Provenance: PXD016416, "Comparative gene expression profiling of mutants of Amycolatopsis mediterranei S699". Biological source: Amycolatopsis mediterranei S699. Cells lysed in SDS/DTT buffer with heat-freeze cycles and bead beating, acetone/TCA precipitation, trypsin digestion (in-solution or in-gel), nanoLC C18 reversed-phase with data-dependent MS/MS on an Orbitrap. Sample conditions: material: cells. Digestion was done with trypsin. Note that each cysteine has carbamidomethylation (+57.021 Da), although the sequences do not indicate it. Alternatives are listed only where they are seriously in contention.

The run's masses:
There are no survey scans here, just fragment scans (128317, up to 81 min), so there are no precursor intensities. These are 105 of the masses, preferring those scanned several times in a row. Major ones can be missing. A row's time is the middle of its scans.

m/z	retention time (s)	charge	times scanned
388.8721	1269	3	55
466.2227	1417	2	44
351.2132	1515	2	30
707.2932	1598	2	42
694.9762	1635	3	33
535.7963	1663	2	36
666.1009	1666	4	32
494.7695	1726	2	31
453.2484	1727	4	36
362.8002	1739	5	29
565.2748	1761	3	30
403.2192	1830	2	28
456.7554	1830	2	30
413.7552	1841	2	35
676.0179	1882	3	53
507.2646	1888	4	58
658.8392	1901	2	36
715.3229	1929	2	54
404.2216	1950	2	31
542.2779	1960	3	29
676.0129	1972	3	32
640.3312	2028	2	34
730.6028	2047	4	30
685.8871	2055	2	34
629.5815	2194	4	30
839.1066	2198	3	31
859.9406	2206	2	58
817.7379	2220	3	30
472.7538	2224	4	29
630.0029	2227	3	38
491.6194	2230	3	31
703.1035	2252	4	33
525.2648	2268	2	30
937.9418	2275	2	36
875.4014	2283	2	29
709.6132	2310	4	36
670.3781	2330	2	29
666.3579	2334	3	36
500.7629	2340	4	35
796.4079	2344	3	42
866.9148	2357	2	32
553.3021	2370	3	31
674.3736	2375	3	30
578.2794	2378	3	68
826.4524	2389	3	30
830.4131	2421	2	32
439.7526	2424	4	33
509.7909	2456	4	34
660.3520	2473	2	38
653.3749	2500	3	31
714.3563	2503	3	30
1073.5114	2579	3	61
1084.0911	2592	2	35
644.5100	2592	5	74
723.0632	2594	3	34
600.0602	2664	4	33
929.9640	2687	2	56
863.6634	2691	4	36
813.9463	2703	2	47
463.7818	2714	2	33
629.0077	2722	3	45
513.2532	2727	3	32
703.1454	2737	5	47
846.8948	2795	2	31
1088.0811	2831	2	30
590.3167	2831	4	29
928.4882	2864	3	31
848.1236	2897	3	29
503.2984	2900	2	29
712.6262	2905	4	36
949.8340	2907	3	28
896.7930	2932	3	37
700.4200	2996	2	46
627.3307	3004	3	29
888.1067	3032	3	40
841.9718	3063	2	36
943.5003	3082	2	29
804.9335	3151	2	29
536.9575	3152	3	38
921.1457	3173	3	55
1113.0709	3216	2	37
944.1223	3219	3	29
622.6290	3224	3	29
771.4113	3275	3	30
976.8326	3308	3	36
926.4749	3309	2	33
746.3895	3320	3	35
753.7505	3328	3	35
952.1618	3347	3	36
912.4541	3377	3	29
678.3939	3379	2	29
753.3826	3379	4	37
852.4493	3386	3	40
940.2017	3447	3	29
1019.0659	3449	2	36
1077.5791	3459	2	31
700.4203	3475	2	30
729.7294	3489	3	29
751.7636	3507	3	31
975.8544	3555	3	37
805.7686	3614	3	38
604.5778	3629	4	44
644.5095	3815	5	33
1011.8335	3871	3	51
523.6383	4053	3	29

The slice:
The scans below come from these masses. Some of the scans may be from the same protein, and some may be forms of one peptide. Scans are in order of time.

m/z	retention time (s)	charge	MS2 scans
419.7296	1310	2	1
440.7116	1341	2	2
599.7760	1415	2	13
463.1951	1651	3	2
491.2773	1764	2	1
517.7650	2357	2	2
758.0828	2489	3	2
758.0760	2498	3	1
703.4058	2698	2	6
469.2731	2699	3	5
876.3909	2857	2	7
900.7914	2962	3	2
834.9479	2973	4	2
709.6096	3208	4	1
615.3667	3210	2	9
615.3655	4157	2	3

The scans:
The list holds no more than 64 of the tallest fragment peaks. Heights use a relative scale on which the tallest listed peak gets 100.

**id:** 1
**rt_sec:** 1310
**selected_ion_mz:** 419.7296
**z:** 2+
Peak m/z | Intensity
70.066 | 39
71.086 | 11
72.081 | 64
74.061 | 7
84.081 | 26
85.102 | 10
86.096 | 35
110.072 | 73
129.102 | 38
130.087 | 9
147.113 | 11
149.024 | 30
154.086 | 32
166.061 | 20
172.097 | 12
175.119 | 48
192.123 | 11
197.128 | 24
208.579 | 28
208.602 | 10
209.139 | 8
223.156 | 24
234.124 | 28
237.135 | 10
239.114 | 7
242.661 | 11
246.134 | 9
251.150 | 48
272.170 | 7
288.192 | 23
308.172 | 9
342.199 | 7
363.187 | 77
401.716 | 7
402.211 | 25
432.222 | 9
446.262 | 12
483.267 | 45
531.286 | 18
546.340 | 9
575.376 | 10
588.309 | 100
Putative IDs:
- LHGVAADR [95%]
Source protein: Beta-glucosidase (RAM_22950, A0A9R0NYN4)
Matched peaks: 588.309 -> y6 | 363.187 -> y7 2+ | 110.072 -> imm H | 72.081 -> imm V | 251.150 -> b2 | 175.119 -> y1 | 86.096 -> imm L/I | 223.156 -> a2 | 531.286 -> y5 | 432.222 -> y4 | 308.172 -> b3

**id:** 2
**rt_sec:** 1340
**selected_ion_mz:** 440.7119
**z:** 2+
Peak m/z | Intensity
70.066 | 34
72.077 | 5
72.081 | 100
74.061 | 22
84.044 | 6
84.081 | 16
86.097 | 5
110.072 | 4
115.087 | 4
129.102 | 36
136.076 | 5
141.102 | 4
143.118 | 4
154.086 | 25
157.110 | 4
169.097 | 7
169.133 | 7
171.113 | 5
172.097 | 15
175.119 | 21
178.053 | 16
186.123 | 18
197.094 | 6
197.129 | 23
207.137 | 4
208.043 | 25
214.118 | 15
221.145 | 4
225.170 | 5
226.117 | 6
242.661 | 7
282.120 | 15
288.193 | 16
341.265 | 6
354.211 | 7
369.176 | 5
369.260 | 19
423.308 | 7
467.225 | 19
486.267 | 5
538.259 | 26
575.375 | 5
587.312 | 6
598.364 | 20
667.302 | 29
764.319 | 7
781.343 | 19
Putative IDs:
- VNEAYER [98%]
Source protein: alcohol dehydrogenase (NADP(+)) (RAM_02285, A0A9R0U5V7)
Matched peaks: 72.081 -> imm V | 667.302 -> y5 | 538.259 -> y4 | 175.119 -> y1 | 781.343 -> y6 | 467.225 -> y3 | 186.123 -> a2 | 214.118 -> b2 | 764.319 -> y6-NH3 | 84.044 -> imm E-H2O | 197.094 -> b2-NH3 | 136.076 -> imm Y

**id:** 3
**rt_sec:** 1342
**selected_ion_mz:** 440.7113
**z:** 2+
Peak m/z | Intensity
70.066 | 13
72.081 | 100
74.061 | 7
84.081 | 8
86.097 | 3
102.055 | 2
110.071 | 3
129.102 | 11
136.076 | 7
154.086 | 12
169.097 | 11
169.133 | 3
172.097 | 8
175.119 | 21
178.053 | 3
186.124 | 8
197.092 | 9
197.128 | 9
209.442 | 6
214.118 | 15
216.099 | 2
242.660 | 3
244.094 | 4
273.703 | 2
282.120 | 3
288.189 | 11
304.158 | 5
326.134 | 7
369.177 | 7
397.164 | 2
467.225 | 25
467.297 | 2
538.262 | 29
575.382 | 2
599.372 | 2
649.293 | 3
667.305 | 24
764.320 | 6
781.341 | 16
The same precursor as scan 2 and at about the same time. Recurring here: scan 2's b2, y1, y3, y4, y5 and y6.
Putative IDs:
- VNEAYER [99%]
Source protein: alcohol dehydrogenase (NADP(+)) (RAM_02285, A0A9R0U5V7)
Matched peaks: 72.081 -> imm V | 538.262 -> y4 | 467.225 -> y3 | 667.305 -> y5 | 175.119 -> y1 | 781.341 -> y6 | 214.118 -> b2 | 197.092 -> b2-NH3 | 186.124 -> a2 | 326.134 -> b3-NH3 | 136.076 -> imm Y | 764.320 -> y6-NH3 | 304.158 -> y2 | 244.094 -> internal-NE | 649.293 -> y5-H2O | 216.099 -> internal-NE-CO | 102.055 -> imm E

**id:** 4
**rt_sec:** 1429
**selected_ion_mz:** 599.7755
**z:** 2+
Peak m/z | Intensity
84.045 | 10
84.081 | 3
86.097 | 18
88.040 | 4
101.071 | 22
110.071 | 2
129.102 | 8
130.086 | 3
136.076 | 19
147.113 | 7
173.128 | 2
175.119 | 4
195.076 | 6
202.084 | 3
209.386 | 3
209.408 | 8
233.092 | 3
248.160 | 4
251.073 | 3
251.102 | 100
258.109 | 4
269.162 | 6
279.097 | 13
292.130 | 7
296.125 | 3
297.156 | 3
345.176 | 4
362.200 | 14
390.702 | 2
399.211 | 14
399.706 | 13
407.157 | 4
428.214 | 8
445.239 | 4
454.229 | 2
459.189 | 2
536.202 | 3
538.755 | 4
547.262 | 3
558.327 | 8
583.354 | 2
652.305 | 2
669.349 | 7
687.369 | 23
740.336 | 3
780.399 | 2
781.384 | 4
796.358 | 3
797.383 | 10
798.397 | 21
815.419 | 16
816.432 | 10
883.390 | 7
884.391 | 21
Putative IDs: not identified

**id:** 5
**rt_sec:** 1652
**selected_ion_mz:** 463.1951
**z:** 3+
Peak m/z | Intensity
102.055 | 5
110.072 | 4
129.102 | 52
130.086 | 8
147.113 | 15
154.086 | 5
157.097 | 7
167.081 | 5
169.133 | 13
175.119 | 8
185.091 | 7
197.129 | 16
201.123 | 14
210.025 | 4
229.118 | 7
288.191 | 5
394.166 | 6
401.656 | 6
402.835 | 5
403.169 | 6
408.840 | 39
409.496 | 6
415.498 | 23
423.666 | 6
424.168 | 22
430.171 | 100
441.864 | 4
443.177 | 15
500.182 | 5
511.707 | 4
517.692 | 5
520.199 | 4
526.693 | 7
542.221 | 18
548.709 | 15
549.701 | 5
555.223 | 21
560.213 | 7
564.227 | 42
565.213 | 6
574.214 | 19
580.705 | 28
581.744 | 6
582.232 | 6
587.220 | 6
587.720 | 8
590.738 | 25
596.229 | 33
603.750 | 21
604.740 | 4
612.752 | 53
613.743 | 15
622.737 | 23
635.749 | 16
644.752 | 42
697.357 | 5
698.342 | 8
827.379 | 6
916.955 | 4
Putative IDs: not identified

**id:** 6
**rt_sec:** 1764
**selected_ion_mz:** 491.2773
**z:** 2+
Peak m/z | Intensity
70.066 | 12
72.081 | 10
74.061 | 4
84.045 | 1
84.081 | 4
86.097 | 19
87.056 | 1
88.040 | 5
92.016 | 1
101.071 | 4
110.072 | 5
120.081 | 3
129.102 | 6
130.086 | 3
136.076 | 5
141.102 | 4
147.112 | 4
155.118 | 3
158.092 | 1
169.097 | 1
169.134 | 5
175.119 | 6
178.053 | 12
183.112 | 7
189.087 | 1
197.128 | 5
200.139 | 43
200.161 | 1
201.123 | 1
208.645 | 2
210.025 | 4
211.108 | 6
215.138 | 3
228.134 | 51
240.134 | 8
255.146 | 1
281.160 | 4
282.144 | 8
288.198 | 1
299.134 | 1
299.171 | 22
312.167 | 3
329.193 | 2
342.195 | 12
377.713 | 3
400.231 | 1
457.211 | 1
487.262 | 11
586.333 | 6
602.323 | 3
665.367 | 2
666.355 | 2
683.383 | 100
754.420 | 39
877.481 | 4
Putative IDs:
- NLAPVSAGPR [99%]
Source protein: Beta-glucosidase (RAM_22950, A0A9R0NYN4)
Matched peaks: 683.383 -> y7 | 228.134 -> b2 | 200.139 -> a2 | 754.420 -> y8 | 299.171 -> b3 | 86.097 -> imm L/I | 70.066 -> imm P | 342.195 -> y7 2+ | 487.262 -> y5 | 72.081 -> imm V | 282.144 -> b3-NH3 | 175.119 -> y1 | 211.108 -> b2-NH3 | 586.333 -> y6 | 197.128 -> internal-PV | 169.134 -> internal-PV-CO | 281.160 -> b3-H2O | 141.102 -> internal-AP-CO | 377.713 -> y8 2+ | 312.167 -> y3-NH3 | 665.367 -> y7-H2O | 666.355 -> y7-NH3 | 329.193 -> y3 | 255.146 -> y2-NH3 | 158.092 -> y1-NH3 | 169.097 -> internal-AP | 400.231 -> y4 | 87.056 -> a1

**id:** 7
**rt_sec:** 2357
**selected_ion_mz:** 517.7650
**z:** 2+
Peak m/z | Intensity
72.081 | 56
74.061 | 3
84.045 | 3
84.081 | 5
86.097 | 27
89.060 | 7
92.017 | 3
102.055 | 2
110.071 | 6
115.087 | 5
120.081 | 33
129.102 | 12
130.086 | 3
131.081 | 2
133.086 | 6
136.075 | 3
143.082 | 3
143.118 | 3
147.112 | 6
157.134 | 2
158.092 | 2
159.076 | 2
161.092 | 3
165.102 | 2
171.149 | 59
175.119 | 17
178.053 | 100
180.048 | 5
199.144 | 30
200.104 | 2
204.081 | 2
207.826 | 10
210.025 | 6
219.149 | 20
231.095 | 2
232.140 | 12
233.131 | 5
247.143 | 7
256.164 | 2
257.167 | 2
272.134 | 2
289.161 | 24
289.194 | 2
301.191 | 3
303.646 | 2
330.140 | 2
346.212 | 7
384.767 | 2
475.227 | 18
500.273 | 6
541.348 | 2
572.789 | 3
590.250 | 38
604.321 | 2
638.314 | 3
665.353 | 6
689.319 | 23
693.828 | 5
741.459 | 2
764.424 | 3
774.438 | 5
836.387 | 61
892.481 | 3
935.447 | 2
Putative IDs:
- VVFVDADNR [99%]
Source protein: Aspartate 1-decarboxylase (panD, A0A9R0P6S9)
Matched peaks: 836.387 -> y7 | 171.149 -> a2 | 72.081 -> imm V | 590.250 -> y5 | 120.081 -> imm F | 199.144 -> b2 | 289.161 -> y2 | 689.319 -> y6 | 219.149 -> internal-VF-CO | 475.227 -> y4 | 175.119 -> y1 | 346.212 -> b3 | 247.143 -> internal-VF | 158.092 -> y1-NH3 | 935.447 -> y8 | 272.134 -> y2-NH3

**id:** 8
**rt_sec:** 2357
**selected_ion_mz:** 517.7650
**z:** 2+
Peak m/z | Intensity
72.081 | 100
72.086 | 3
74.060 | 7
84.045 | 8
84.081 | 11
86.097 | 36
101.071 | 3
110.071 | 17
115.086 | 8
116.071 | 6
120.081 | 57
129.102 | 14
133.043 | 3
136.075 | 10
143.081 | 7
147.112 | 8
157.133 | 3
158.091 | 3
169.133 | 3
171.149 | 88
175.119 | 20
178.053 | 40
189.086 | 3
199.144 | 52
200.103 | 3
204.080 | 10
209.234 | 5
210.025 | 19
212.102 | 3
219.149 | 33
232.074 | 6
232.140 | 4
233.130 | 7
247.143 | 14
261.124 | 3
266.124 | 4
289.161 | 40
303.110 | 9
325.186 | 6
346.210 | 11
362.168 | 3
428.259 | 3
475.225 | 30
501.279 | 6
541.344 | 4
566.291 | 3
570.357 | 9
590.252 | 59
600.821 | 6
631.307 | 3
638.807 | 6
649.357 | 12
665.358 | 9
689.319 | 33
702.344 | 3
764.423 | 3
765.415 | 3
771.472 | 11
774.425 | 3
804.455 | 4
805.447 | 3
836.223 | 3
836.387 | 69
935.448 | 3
Same precursor as scan 7 and at about the same time. The peaks in common include that scan's b3, y1, y2, y4, y5, y6, y7 and y8.
Putative IDs:
- VVFVDADNR [99%]
Source protein: Aspartate 1-decarboxylase (panD, A0A9R0P6S9)
Matched peaks: 72.081 -> imm V | 171.149 -> a2 | 836.387 -> y7 | 590.252 -> y5 | 120.081 -> imm F | 199.144 -> b2 | 289.161 -> y2 | 219.149 -> internal-VF-CO | 689.319 -> y6 | 475.225 -> y4 | 175.119 -> y1 | 247.143 -> internal-VF | 346.210 -> b3 | 935.448 -> y8 | 158.091 -> y1-NH3 | 362.168 -> internal-FVD

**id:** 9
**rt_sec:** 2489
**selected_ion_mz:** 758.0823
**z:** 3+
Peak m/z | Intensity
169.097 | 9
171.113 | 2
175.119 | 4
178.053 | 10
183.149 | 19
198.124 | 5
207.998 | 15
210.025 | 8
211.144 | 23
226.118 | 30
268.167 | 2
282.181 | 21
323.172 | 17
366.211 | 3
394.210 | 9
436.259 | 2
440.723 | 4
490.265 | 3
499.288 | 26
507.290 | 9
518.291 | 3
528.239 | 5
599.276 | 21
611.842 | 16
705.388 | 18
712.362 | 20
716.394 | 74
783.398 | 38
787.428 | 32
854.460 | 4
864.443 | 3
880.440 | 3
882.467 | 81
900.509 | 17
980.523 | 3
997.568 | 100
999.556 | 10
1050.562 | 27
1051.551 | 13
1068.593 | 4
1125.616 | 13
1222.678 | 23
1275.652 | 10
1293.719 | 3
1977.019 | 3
Putative IDs:
- STTTHAIAVPAPGAPLAPTTIER [99%]
Source protein: alcohol dehydrogenase (NADP(+)) (RAM_02285, A0A9R0U5V7)
Matched peaks: 997.568 -> y9 | 882.467 -> b9 | 716.394 -> y6 | 783.398 -> b8 | 787.428 -> y7 | 226.118 -> internal-APG | 1050.562 -> b11 | 499.288 -> y9 2+ | 211.144 -> internal-PL | 1222.678 -> y12 | 282.181 -> internal-APL | 599.276 -> b6 | 712.362 -> b7 | 183.149 -> internal-PL-CO | 900.509 -> y8 | 323.172 -> internal-PAPG | 611.842 -> y12 2+ | 1125.616 -> y11 | 1275.652 -> b14 | 394.210 -> internal-PAPGA | 169.097 -> internal-PA | 507.290 -> internal-PGAPLA | 528.239 -> b5 | 175.119 -> y1 | 1068.593 -> y10 | 490.265 -> b10 2+ | 1293.719 -> y13 | 980.523 -> y9-NH3 | 864.443 -> b9-H2O | 518.291 -> y4 | 171.113 -> internal-AV | 268.167 -> internal-AVP

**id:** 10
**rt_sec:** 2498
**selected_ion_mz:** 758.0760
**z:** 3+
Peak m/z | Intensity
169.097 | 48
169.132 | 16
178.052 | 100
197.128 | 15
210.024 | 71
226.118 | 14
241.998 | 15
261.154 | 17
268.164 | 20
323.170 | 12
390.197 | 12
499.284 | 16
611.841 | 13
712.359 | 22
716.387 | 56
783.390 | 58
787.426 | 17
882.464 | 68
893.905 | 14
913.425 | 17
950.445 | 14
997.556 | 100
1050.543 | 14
The same precursor as scan 9 and at about the same time. Shared peaks include that scan's b8, b9, b11, y6, y7, y9, y9 2+ and y12 2+.
Putative IDs:
- STTTHAIAVPAPGAPLAPTTIER [90%]
Source protein: alcohol dehydrogenase (NADP(+)) (RAM_02285, A0A9R0U5V7)
Matched peaks: 997.556 -> y9 | 882.464 -> b9 | 783.390 -> b8 | 716.387 -> y6 | 169.097 -> internal-PA | 712.359 -> b7 | 268.164 -> internal-AVP | 787.426 -> y7 | 499.284 -> y9 2+ | 169.132 -> internal-VP-CO | 197.128 -> internal-VP | 1050.543 -> b11 | 226.118 -> internal-APG | 611.841 -> y12 2+ | 323.170 -> internal-PAPG

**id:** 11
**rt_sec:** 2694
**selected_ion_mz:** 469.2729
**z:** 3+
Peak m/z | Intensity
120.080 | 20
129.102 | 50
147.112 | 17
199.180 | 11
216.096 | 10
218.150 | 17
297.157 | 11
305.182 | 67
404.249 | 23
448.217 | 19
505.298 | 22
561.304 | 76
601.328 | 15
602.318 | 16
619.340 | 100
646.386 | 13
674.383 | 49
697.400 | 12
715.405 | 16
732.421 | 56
Putative IDs:
- GKFDLILNTVSAK [99%]
Source protein: alcohol dehydrogenase (NADP(+)) (RAM_02285, A0A9R0U5V7)
Matched peaks: 619.340 -> y6 | 561.304 -> b5 | 305.182 -> y3 | 732.421 -> y7 | 129.102 -> y1-H2O | 674.383 -> b6 | 404.249 -> y4 | 505.298 -> y5 | 120.080 -> imm F | 448.217 -> b4 | 147.112 -> y1 | 218.150 -> y2 | 715.405 -> y7-NH3 | 602.318 -> y6-NH3 | 601.328 -> y6-H2O | 216.096 -> b4-NH3 2+

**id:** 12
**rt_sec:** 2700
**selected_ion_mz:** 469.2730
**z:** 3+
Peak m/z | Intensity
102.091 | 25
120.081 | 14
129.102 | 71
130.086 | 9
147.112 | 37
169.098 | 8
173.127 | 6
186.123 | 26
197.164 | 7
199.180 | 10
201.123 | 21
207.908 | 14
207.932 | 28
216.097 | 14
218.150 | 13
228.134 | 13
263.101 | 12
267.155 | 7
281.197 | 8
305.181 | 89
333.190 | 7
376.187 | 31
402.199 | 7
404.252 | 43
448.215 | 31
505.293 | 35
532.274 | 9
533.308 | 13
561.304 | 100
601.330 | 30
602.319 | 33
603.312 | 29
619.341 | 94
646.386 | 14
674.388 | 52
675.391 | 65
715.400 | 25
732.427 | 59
Same precursor as scan 11 and at about the same time. Recurring here: scan 11's b6, y1, y2, y3, y4, y5, y6 and y7.
Putative IDs:
- GKFDLILNTVSAK [99%]
Source protein: alcohol dehydrogenase (NADP(+)) (RAM_02285, A0A9R0U5V7)
Matched peaks: 561.304 -> b5 | 619.341 -> y6 | 305.181 -> y3 | 129.102 -> y1-H2O | 732.427 -> y7 | 674.388 -> b6 | 404.252 -> y4 | 147.112 -> y1 | 505.293 -> y5 | 602.319 -> y6-NH3 | 448.215 -> b4 | 376.187 -> internal-FDL | 601.330 -> y6-H2O | 186.123 -> b2 | 715.400 -> y7-NH3 | 201.123 -> y2-NH3 | 216.097 -> b4-NH3 2+ | 120.081 -> imm F | 218.150 -> y2 | 228.134 -> internal-LN | 533.308 -> a5 | 263.101 -> internal-FD | 130.086 -> y1-NH3 | 169.098 -> b2-NH3 | 402.199 -> internal-NTVS | 333.190 -> b3

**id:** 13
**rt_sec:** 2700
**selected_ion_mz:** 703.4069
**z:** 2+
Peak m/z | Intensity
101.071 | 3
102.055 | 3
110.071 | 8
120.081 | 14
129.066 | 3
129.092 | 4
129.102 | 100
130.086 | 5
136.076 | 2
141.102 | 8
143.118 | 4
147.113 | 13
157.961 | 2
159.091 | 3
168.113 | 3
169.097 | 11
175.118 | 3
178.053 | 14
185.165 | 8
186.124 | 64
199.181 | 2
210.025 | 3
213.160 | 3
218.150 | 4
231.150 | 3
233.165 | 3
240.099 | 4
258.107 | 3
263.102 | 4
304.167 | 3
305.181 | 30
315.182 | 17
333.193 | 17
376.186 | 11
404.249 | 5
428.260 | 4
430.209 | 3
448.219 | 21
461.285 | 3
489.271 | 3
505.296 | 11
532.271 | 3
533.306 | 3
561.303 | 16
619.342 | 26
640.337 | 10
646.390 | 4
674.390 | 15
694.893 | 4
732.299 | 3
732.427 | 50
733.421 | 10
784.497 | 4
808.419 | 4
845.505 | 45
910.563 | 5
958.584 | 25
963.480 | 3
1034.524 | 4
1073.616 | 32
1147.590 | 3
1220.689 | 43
The same neutral mass as scan 12, at another charge and at about the same time. Shared peaks include scan 12's b6, y1, y2, y3, y4, y5, y6 and y7.
Putative IDs:
- GKFDLILNTVSAK [99%]
Source protein: alcohol dehydrogenase (NADP(+)) (RAM_02285, A0A9R0U5V7)
Matched peaks: 129.102 -> y1-H2O | 186.124 -> b2 | 732.427 -> y7 | 845.505 -> y8 | 1220.689 -> y11 | 1073.616 -> y10 | 305.181 -> y3 | 619.342 -> y6 | 958.584 -> y9 | 448.219 -> b4 | 315.182 -> b3-H2O | 333.193 -> b3 | 561.303 -> b5 | 674.390 -> b6 | 120.081 -> imm F | 147.113 -> y1 | 169.097 -> b2-NH3 | 376.186 -> internal-FDL | 505.296 -> y5 | 404.249 -> y4 | 130.086 -> y1-NH3 | 694.893 -> prec-NH3 2+ | 646.390 -> a6 | 263.102 -> internal-FD | 218.150 -> y2 | 533.306 -> a5 | 489.271 -> internal-FDLI | 430.209 -> b4-H2O | 168.113 -> b2-H2O

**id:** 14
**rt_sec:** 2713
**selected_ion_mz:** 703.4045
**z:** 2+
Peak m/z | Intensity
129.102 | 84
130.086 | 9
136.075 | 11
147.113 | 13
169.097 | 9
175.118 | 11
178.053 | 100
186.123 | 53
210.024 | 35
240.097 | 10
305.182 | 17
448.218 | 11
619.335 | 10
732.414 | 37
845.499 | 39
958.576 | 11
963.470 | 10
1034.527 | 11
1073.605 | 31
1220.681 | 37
The same neutral mass as scan 11, in a different charge state and at about the same time. Shared peaks include that scan's b4, y1, y3, y6 and y7.
Putative IDs:
- GKFDLILNTVSAK [99%]
Source protein: alcohol dehydrogenase (NADP(+)) (RAM_02285, A0A9R0U5V7)
Matched peaks: 129.102 -> y1-H2O | 186.123 -> b2 | 845.499 -> y8 | 732.414 -> y7 | 1220.681 -> y11 | 1073.605 -> y10 | 305.182 -> y3 | 147.113 -> y1 | 448.218 -> b4 | 958.576 -> y9 | 619.335 -> y6 | 169.097 -> b2-NH3 | 130.086 -> y1-NH3

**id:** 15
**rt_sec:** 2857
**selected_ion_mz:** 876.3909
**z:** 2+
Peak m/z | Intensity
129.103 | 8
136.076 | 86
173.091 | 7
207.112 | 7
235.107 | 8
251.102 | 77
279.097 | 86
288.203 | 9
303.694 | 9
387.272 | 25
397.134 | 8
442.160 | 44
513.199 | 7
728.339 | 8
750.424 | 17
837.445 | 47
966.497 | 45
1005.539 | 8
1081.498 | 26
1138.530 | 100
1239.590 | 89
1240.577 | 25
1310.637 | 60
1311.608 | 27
Putative IDs:
- DYYATGDESTFDVLR [99%]
Source protein: alcohol dehydrogenase (NADP(+)) (RAM_02285, A0A9R0U5V7)
Matched peaks: 1138.530 -> y10 | 1239.590 -> y11 | 136.076 -> imm Y | 279.097 -> b2 | 251.102 -> a2 | 1310.637 -> y12 | 837.445 -> y7 | 966.497 -> y8 | 442.160 -> b3 | 387.272 -> y3 | 750.424 -> y6 | 288.203 -> y2 | 235.107 -> internal-YA | 728.339 -> y13-H2O 2+ | 513.199 -> b4 | 173.091 -> internal-AT | 207.112 -> internal-YA-CO

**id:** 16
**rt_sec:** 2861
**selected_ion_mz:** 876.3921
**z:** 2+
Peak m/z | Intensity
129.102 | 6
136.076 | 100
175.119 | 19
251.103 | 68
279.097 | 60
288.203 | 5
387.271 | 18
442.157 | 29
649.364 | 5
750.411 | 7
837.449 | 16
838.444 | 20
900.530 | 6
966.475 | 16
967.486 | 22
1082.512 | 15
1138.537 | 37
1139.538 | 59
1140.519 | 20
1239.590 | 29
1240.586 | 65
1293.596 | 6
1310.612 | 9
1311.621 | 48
Same precursor as scan 15 and at about the same time. Shared peaks include scan 15's y2, y3, y6, y7, y8, y10, y11 and y12.
Putative IDs:
- DYYATGDESTFDVLR [99%]
Source protein: alcohol dehydrogenase (NADP(+)) (RAM_02285, A0A9R0U5V7)
Matched peaks: 136.076 -> imm Y | 251.103 -> a2 | 279.097 -> b2 | 1138.537 -> y10 | 1239.590 -> y11 | 442.157 -> b3 | 175.119 -> y1 | 387.271 -> y3 | 837.449 -> y7 | 966.475 -> y8 | 1310.612 -> y12 | 750.411 -> y6 | 1293.596 -> y12-NH3 | 288.203 -> y2 | 649.364 -> y5

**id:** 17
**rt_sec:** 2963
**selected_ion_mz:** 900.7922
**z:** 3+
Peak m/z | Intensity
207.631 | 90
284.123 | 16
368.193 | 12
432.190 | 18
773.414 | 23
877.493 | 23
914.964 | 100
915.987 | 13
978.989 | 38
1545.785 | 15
Putative IDs:
- VGGAM[Oxidation]VNVGAPGEPLSYHAFSLIGANR [60%]
- other [40%]
Source protein: alcohol dehydrogenase (NADP(+)) (RAM_02285, A0A9R0U5V7), if the peptide is right
Matched peaks: 914.964 -> y17 2+ | 978.989 -> y19 2+ | 773.414 -> y14 2+ | 877.493 -> y8 | 432.190 -> b5 | 284.123 -> internal-PGE | 368.193 -> b5-CH4SO

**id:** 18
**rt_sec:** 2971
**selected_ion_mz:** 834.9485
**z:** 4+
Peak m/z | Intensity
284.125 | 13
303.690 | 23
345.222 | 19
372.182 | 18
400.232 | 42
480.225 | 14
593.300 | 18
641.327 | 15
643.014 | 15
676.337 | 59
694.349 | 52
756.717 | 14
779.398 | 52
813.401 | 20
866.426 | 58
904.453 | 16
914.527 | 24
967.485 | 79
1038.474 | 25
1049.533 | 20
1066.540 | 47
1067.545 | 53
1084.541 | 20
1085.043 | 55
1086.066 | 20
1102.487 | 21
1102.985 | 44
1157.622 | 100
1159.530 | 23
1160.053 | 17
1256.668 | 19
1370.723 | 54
Putative IDs: no confident match

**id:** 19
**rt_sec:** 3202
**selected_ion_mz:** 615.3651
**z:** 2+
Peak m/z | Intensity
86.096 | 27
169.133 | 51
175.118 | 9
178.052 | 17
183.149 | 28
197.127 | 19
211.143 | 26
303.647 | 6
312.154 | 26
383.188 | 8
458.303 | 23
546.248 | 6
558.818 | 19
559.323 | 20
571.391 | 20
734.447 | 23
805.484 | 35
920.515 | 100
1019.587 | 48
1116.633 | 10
Putative IDs:
- LPVDAYLGLLR [99%]
Source protein: alcohol dehydrogenase (NADP(+)) (RAM_02285, A0A9R0U5V7)
Matched peaks: 920.515 -> y8 | 169.133 -> internal-PV-CO | 1019.587 -> y9 | 805.484 -> y7 | 183.149 -> a2 | 86.096 -> imm L/I | 211.143 -> b2 | 312.154 -> internal-PVD | 734.447 -> y6 | 458.303 -> y4 | 559.323 -> y10 2+ M+1 | 571.391 -> y5 | 197.127 -> internal-PV | 558.818 -> y10 2+ | 1116.633 -> y10 | 175.118 -> y1 | 383.188 -> internal-PVDA | 546.248 -> internal-PVDAY

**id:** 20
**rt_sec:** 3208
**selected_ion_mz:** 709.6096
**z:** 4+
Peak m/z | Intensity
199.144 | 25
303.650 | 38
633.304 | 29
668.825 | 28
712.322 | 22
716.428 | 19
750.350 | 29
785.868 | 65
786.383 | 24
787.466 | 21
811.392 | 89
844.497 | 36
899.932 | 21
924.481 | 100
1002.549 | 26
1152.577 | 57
Putative IDs:
- DLRPDDVLIDIAYAGICHSDLHQAK [90%]
Source protein: alcohol dehydrogenase (NADP(+)) (RAM_02285, A0A9R0U5V7)
Matched peaks: 924.481 -> b8 | 811.392 -> b7 | 785.868 -> y14 2+ | 1152.577 -> b10 | 633.304 -> y11 2+ | 750.350 -> y13 2+ | 668.825 -> y12 2+ | 712.322 -> b6 | 899.932 -> y16 2+

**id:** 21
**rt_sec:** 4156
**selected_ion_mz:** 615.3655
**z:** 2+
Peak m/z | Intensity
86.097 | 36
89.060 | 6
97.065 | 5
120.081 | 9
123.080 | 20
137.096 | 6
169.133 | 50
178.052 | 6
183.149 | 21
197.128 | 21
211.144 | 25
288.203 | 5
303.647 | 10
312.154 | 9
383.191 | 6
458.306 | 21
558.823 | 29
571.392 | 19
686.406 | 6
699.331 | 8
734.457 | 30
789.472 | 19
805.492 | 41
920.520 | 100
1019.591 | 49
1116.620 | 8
The same precursor as scan 19, but 16 min later. The peaks in common include that scan's b2, y4, y5, y6, y7, y8, y9 and y10 2+.
Putative IDs:
- LPVDAYLGLLR [99%]
Source protein: alcohol dehydrogenase (NADP(+)) (RAM_02285, A0A9R0U5V7)
Matched peaks: 920.520 -> y8 | 169.133 -> internal-PV-CO | 1019.591 -> y9 | 805.492 -> y7 | 86.097 -> imm L/I | 734.457 -> y6 | 558.823 -> y10 2+ | 211.144 -> b2 | 197.128 -> internal-PV | 458.306 -> y4 | 183.149 -> a2 | 571.392 -> y5 | 312.154 -> internal-PVD | 383.191 -> internal-PVDA | 288.203 -> y2

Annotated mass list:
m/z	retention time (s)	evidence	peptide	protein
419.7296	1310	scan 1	LHGVAADR	Beta-glucosidase (A0A9R0NYN4)
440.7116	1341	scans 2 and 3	VNEAYER	alcohol dehydrogenase (NADP(+)) (A0A9R0U5V7)
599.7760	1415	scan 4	unknown	-
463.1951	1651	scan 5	unknown	-
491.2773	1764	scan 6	NLAPVSAGPR	Beta-glucosidase (A0A9R0NYN4)
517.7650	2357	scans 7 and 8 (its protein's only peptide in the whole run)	VVFVDADNR	panD (rests on one peptide)
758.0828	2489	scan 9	STTTHAIAVPAPGAPLAPTTIER	alcohol dehydrogenase (NADP(+)) (A0A9R0U5V7)
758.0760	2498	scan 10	STTTHAIAVPAPGAPLAPTTIER	alcohol dehydrogenase (NADP(+)) (A0A9R0U5V7)
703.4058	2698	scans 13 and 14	GKFDLILNTVSAK	alcohol dehydrogenase (NADP(+)) (A0A9R0U5V7)
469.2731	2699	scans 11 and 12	GKFDLILNTVSAK	alcohol dehydrogenase (NADP(+)) (A0A9R0U5V7)
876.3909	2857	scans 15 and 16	DYYATGDESTFDVLR	alcohol dehydrogenase (NADP(+)) (A0A9R0U5V7)
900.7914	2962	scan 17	VGGAM[Oxidation]VNVGAPGEPLSYHAFSLIGANR (uncertain)	alcohol dehydrogenase (NADP(+)) (A0A9R0U5V7), if the peptide is right
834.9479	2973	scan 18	unknown	-
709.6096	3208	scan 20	DLRPDDVLIDIAYAGICHSDLHQAK	alcohol dehydrogenase (NADP(+)) (A0A9R0U5V7)
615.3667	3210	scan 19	LPVDAYLGLLR	alcohol dehydrogenase (NADP(+)) (A0A9R0U5V7)
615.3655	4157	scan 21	LPVDAYLGLLR	alcohol dehydrogenase (NADP(+)) (A0A9R0U5V7)

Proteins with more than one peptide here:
- Scans 1 and 6: 2 peptides of Beta-glucosidase (RAM_22950, A0A9R0NYN4). These scans cover residues 225-234 and 301-308 of its 765 residues.
- Scans 2, 3, 9, 10, 11, 12, 13, 14, 15, 16, 19, 20 and 21: 6 peptides of alcohol dehydrogenase (NADP(+)) (RAM_02285, A0A9R0U5V7). These scans cover residues 2-24, 26-50, 222-260 and 324-330 of its 349 residues. Scan 17 may belong here too.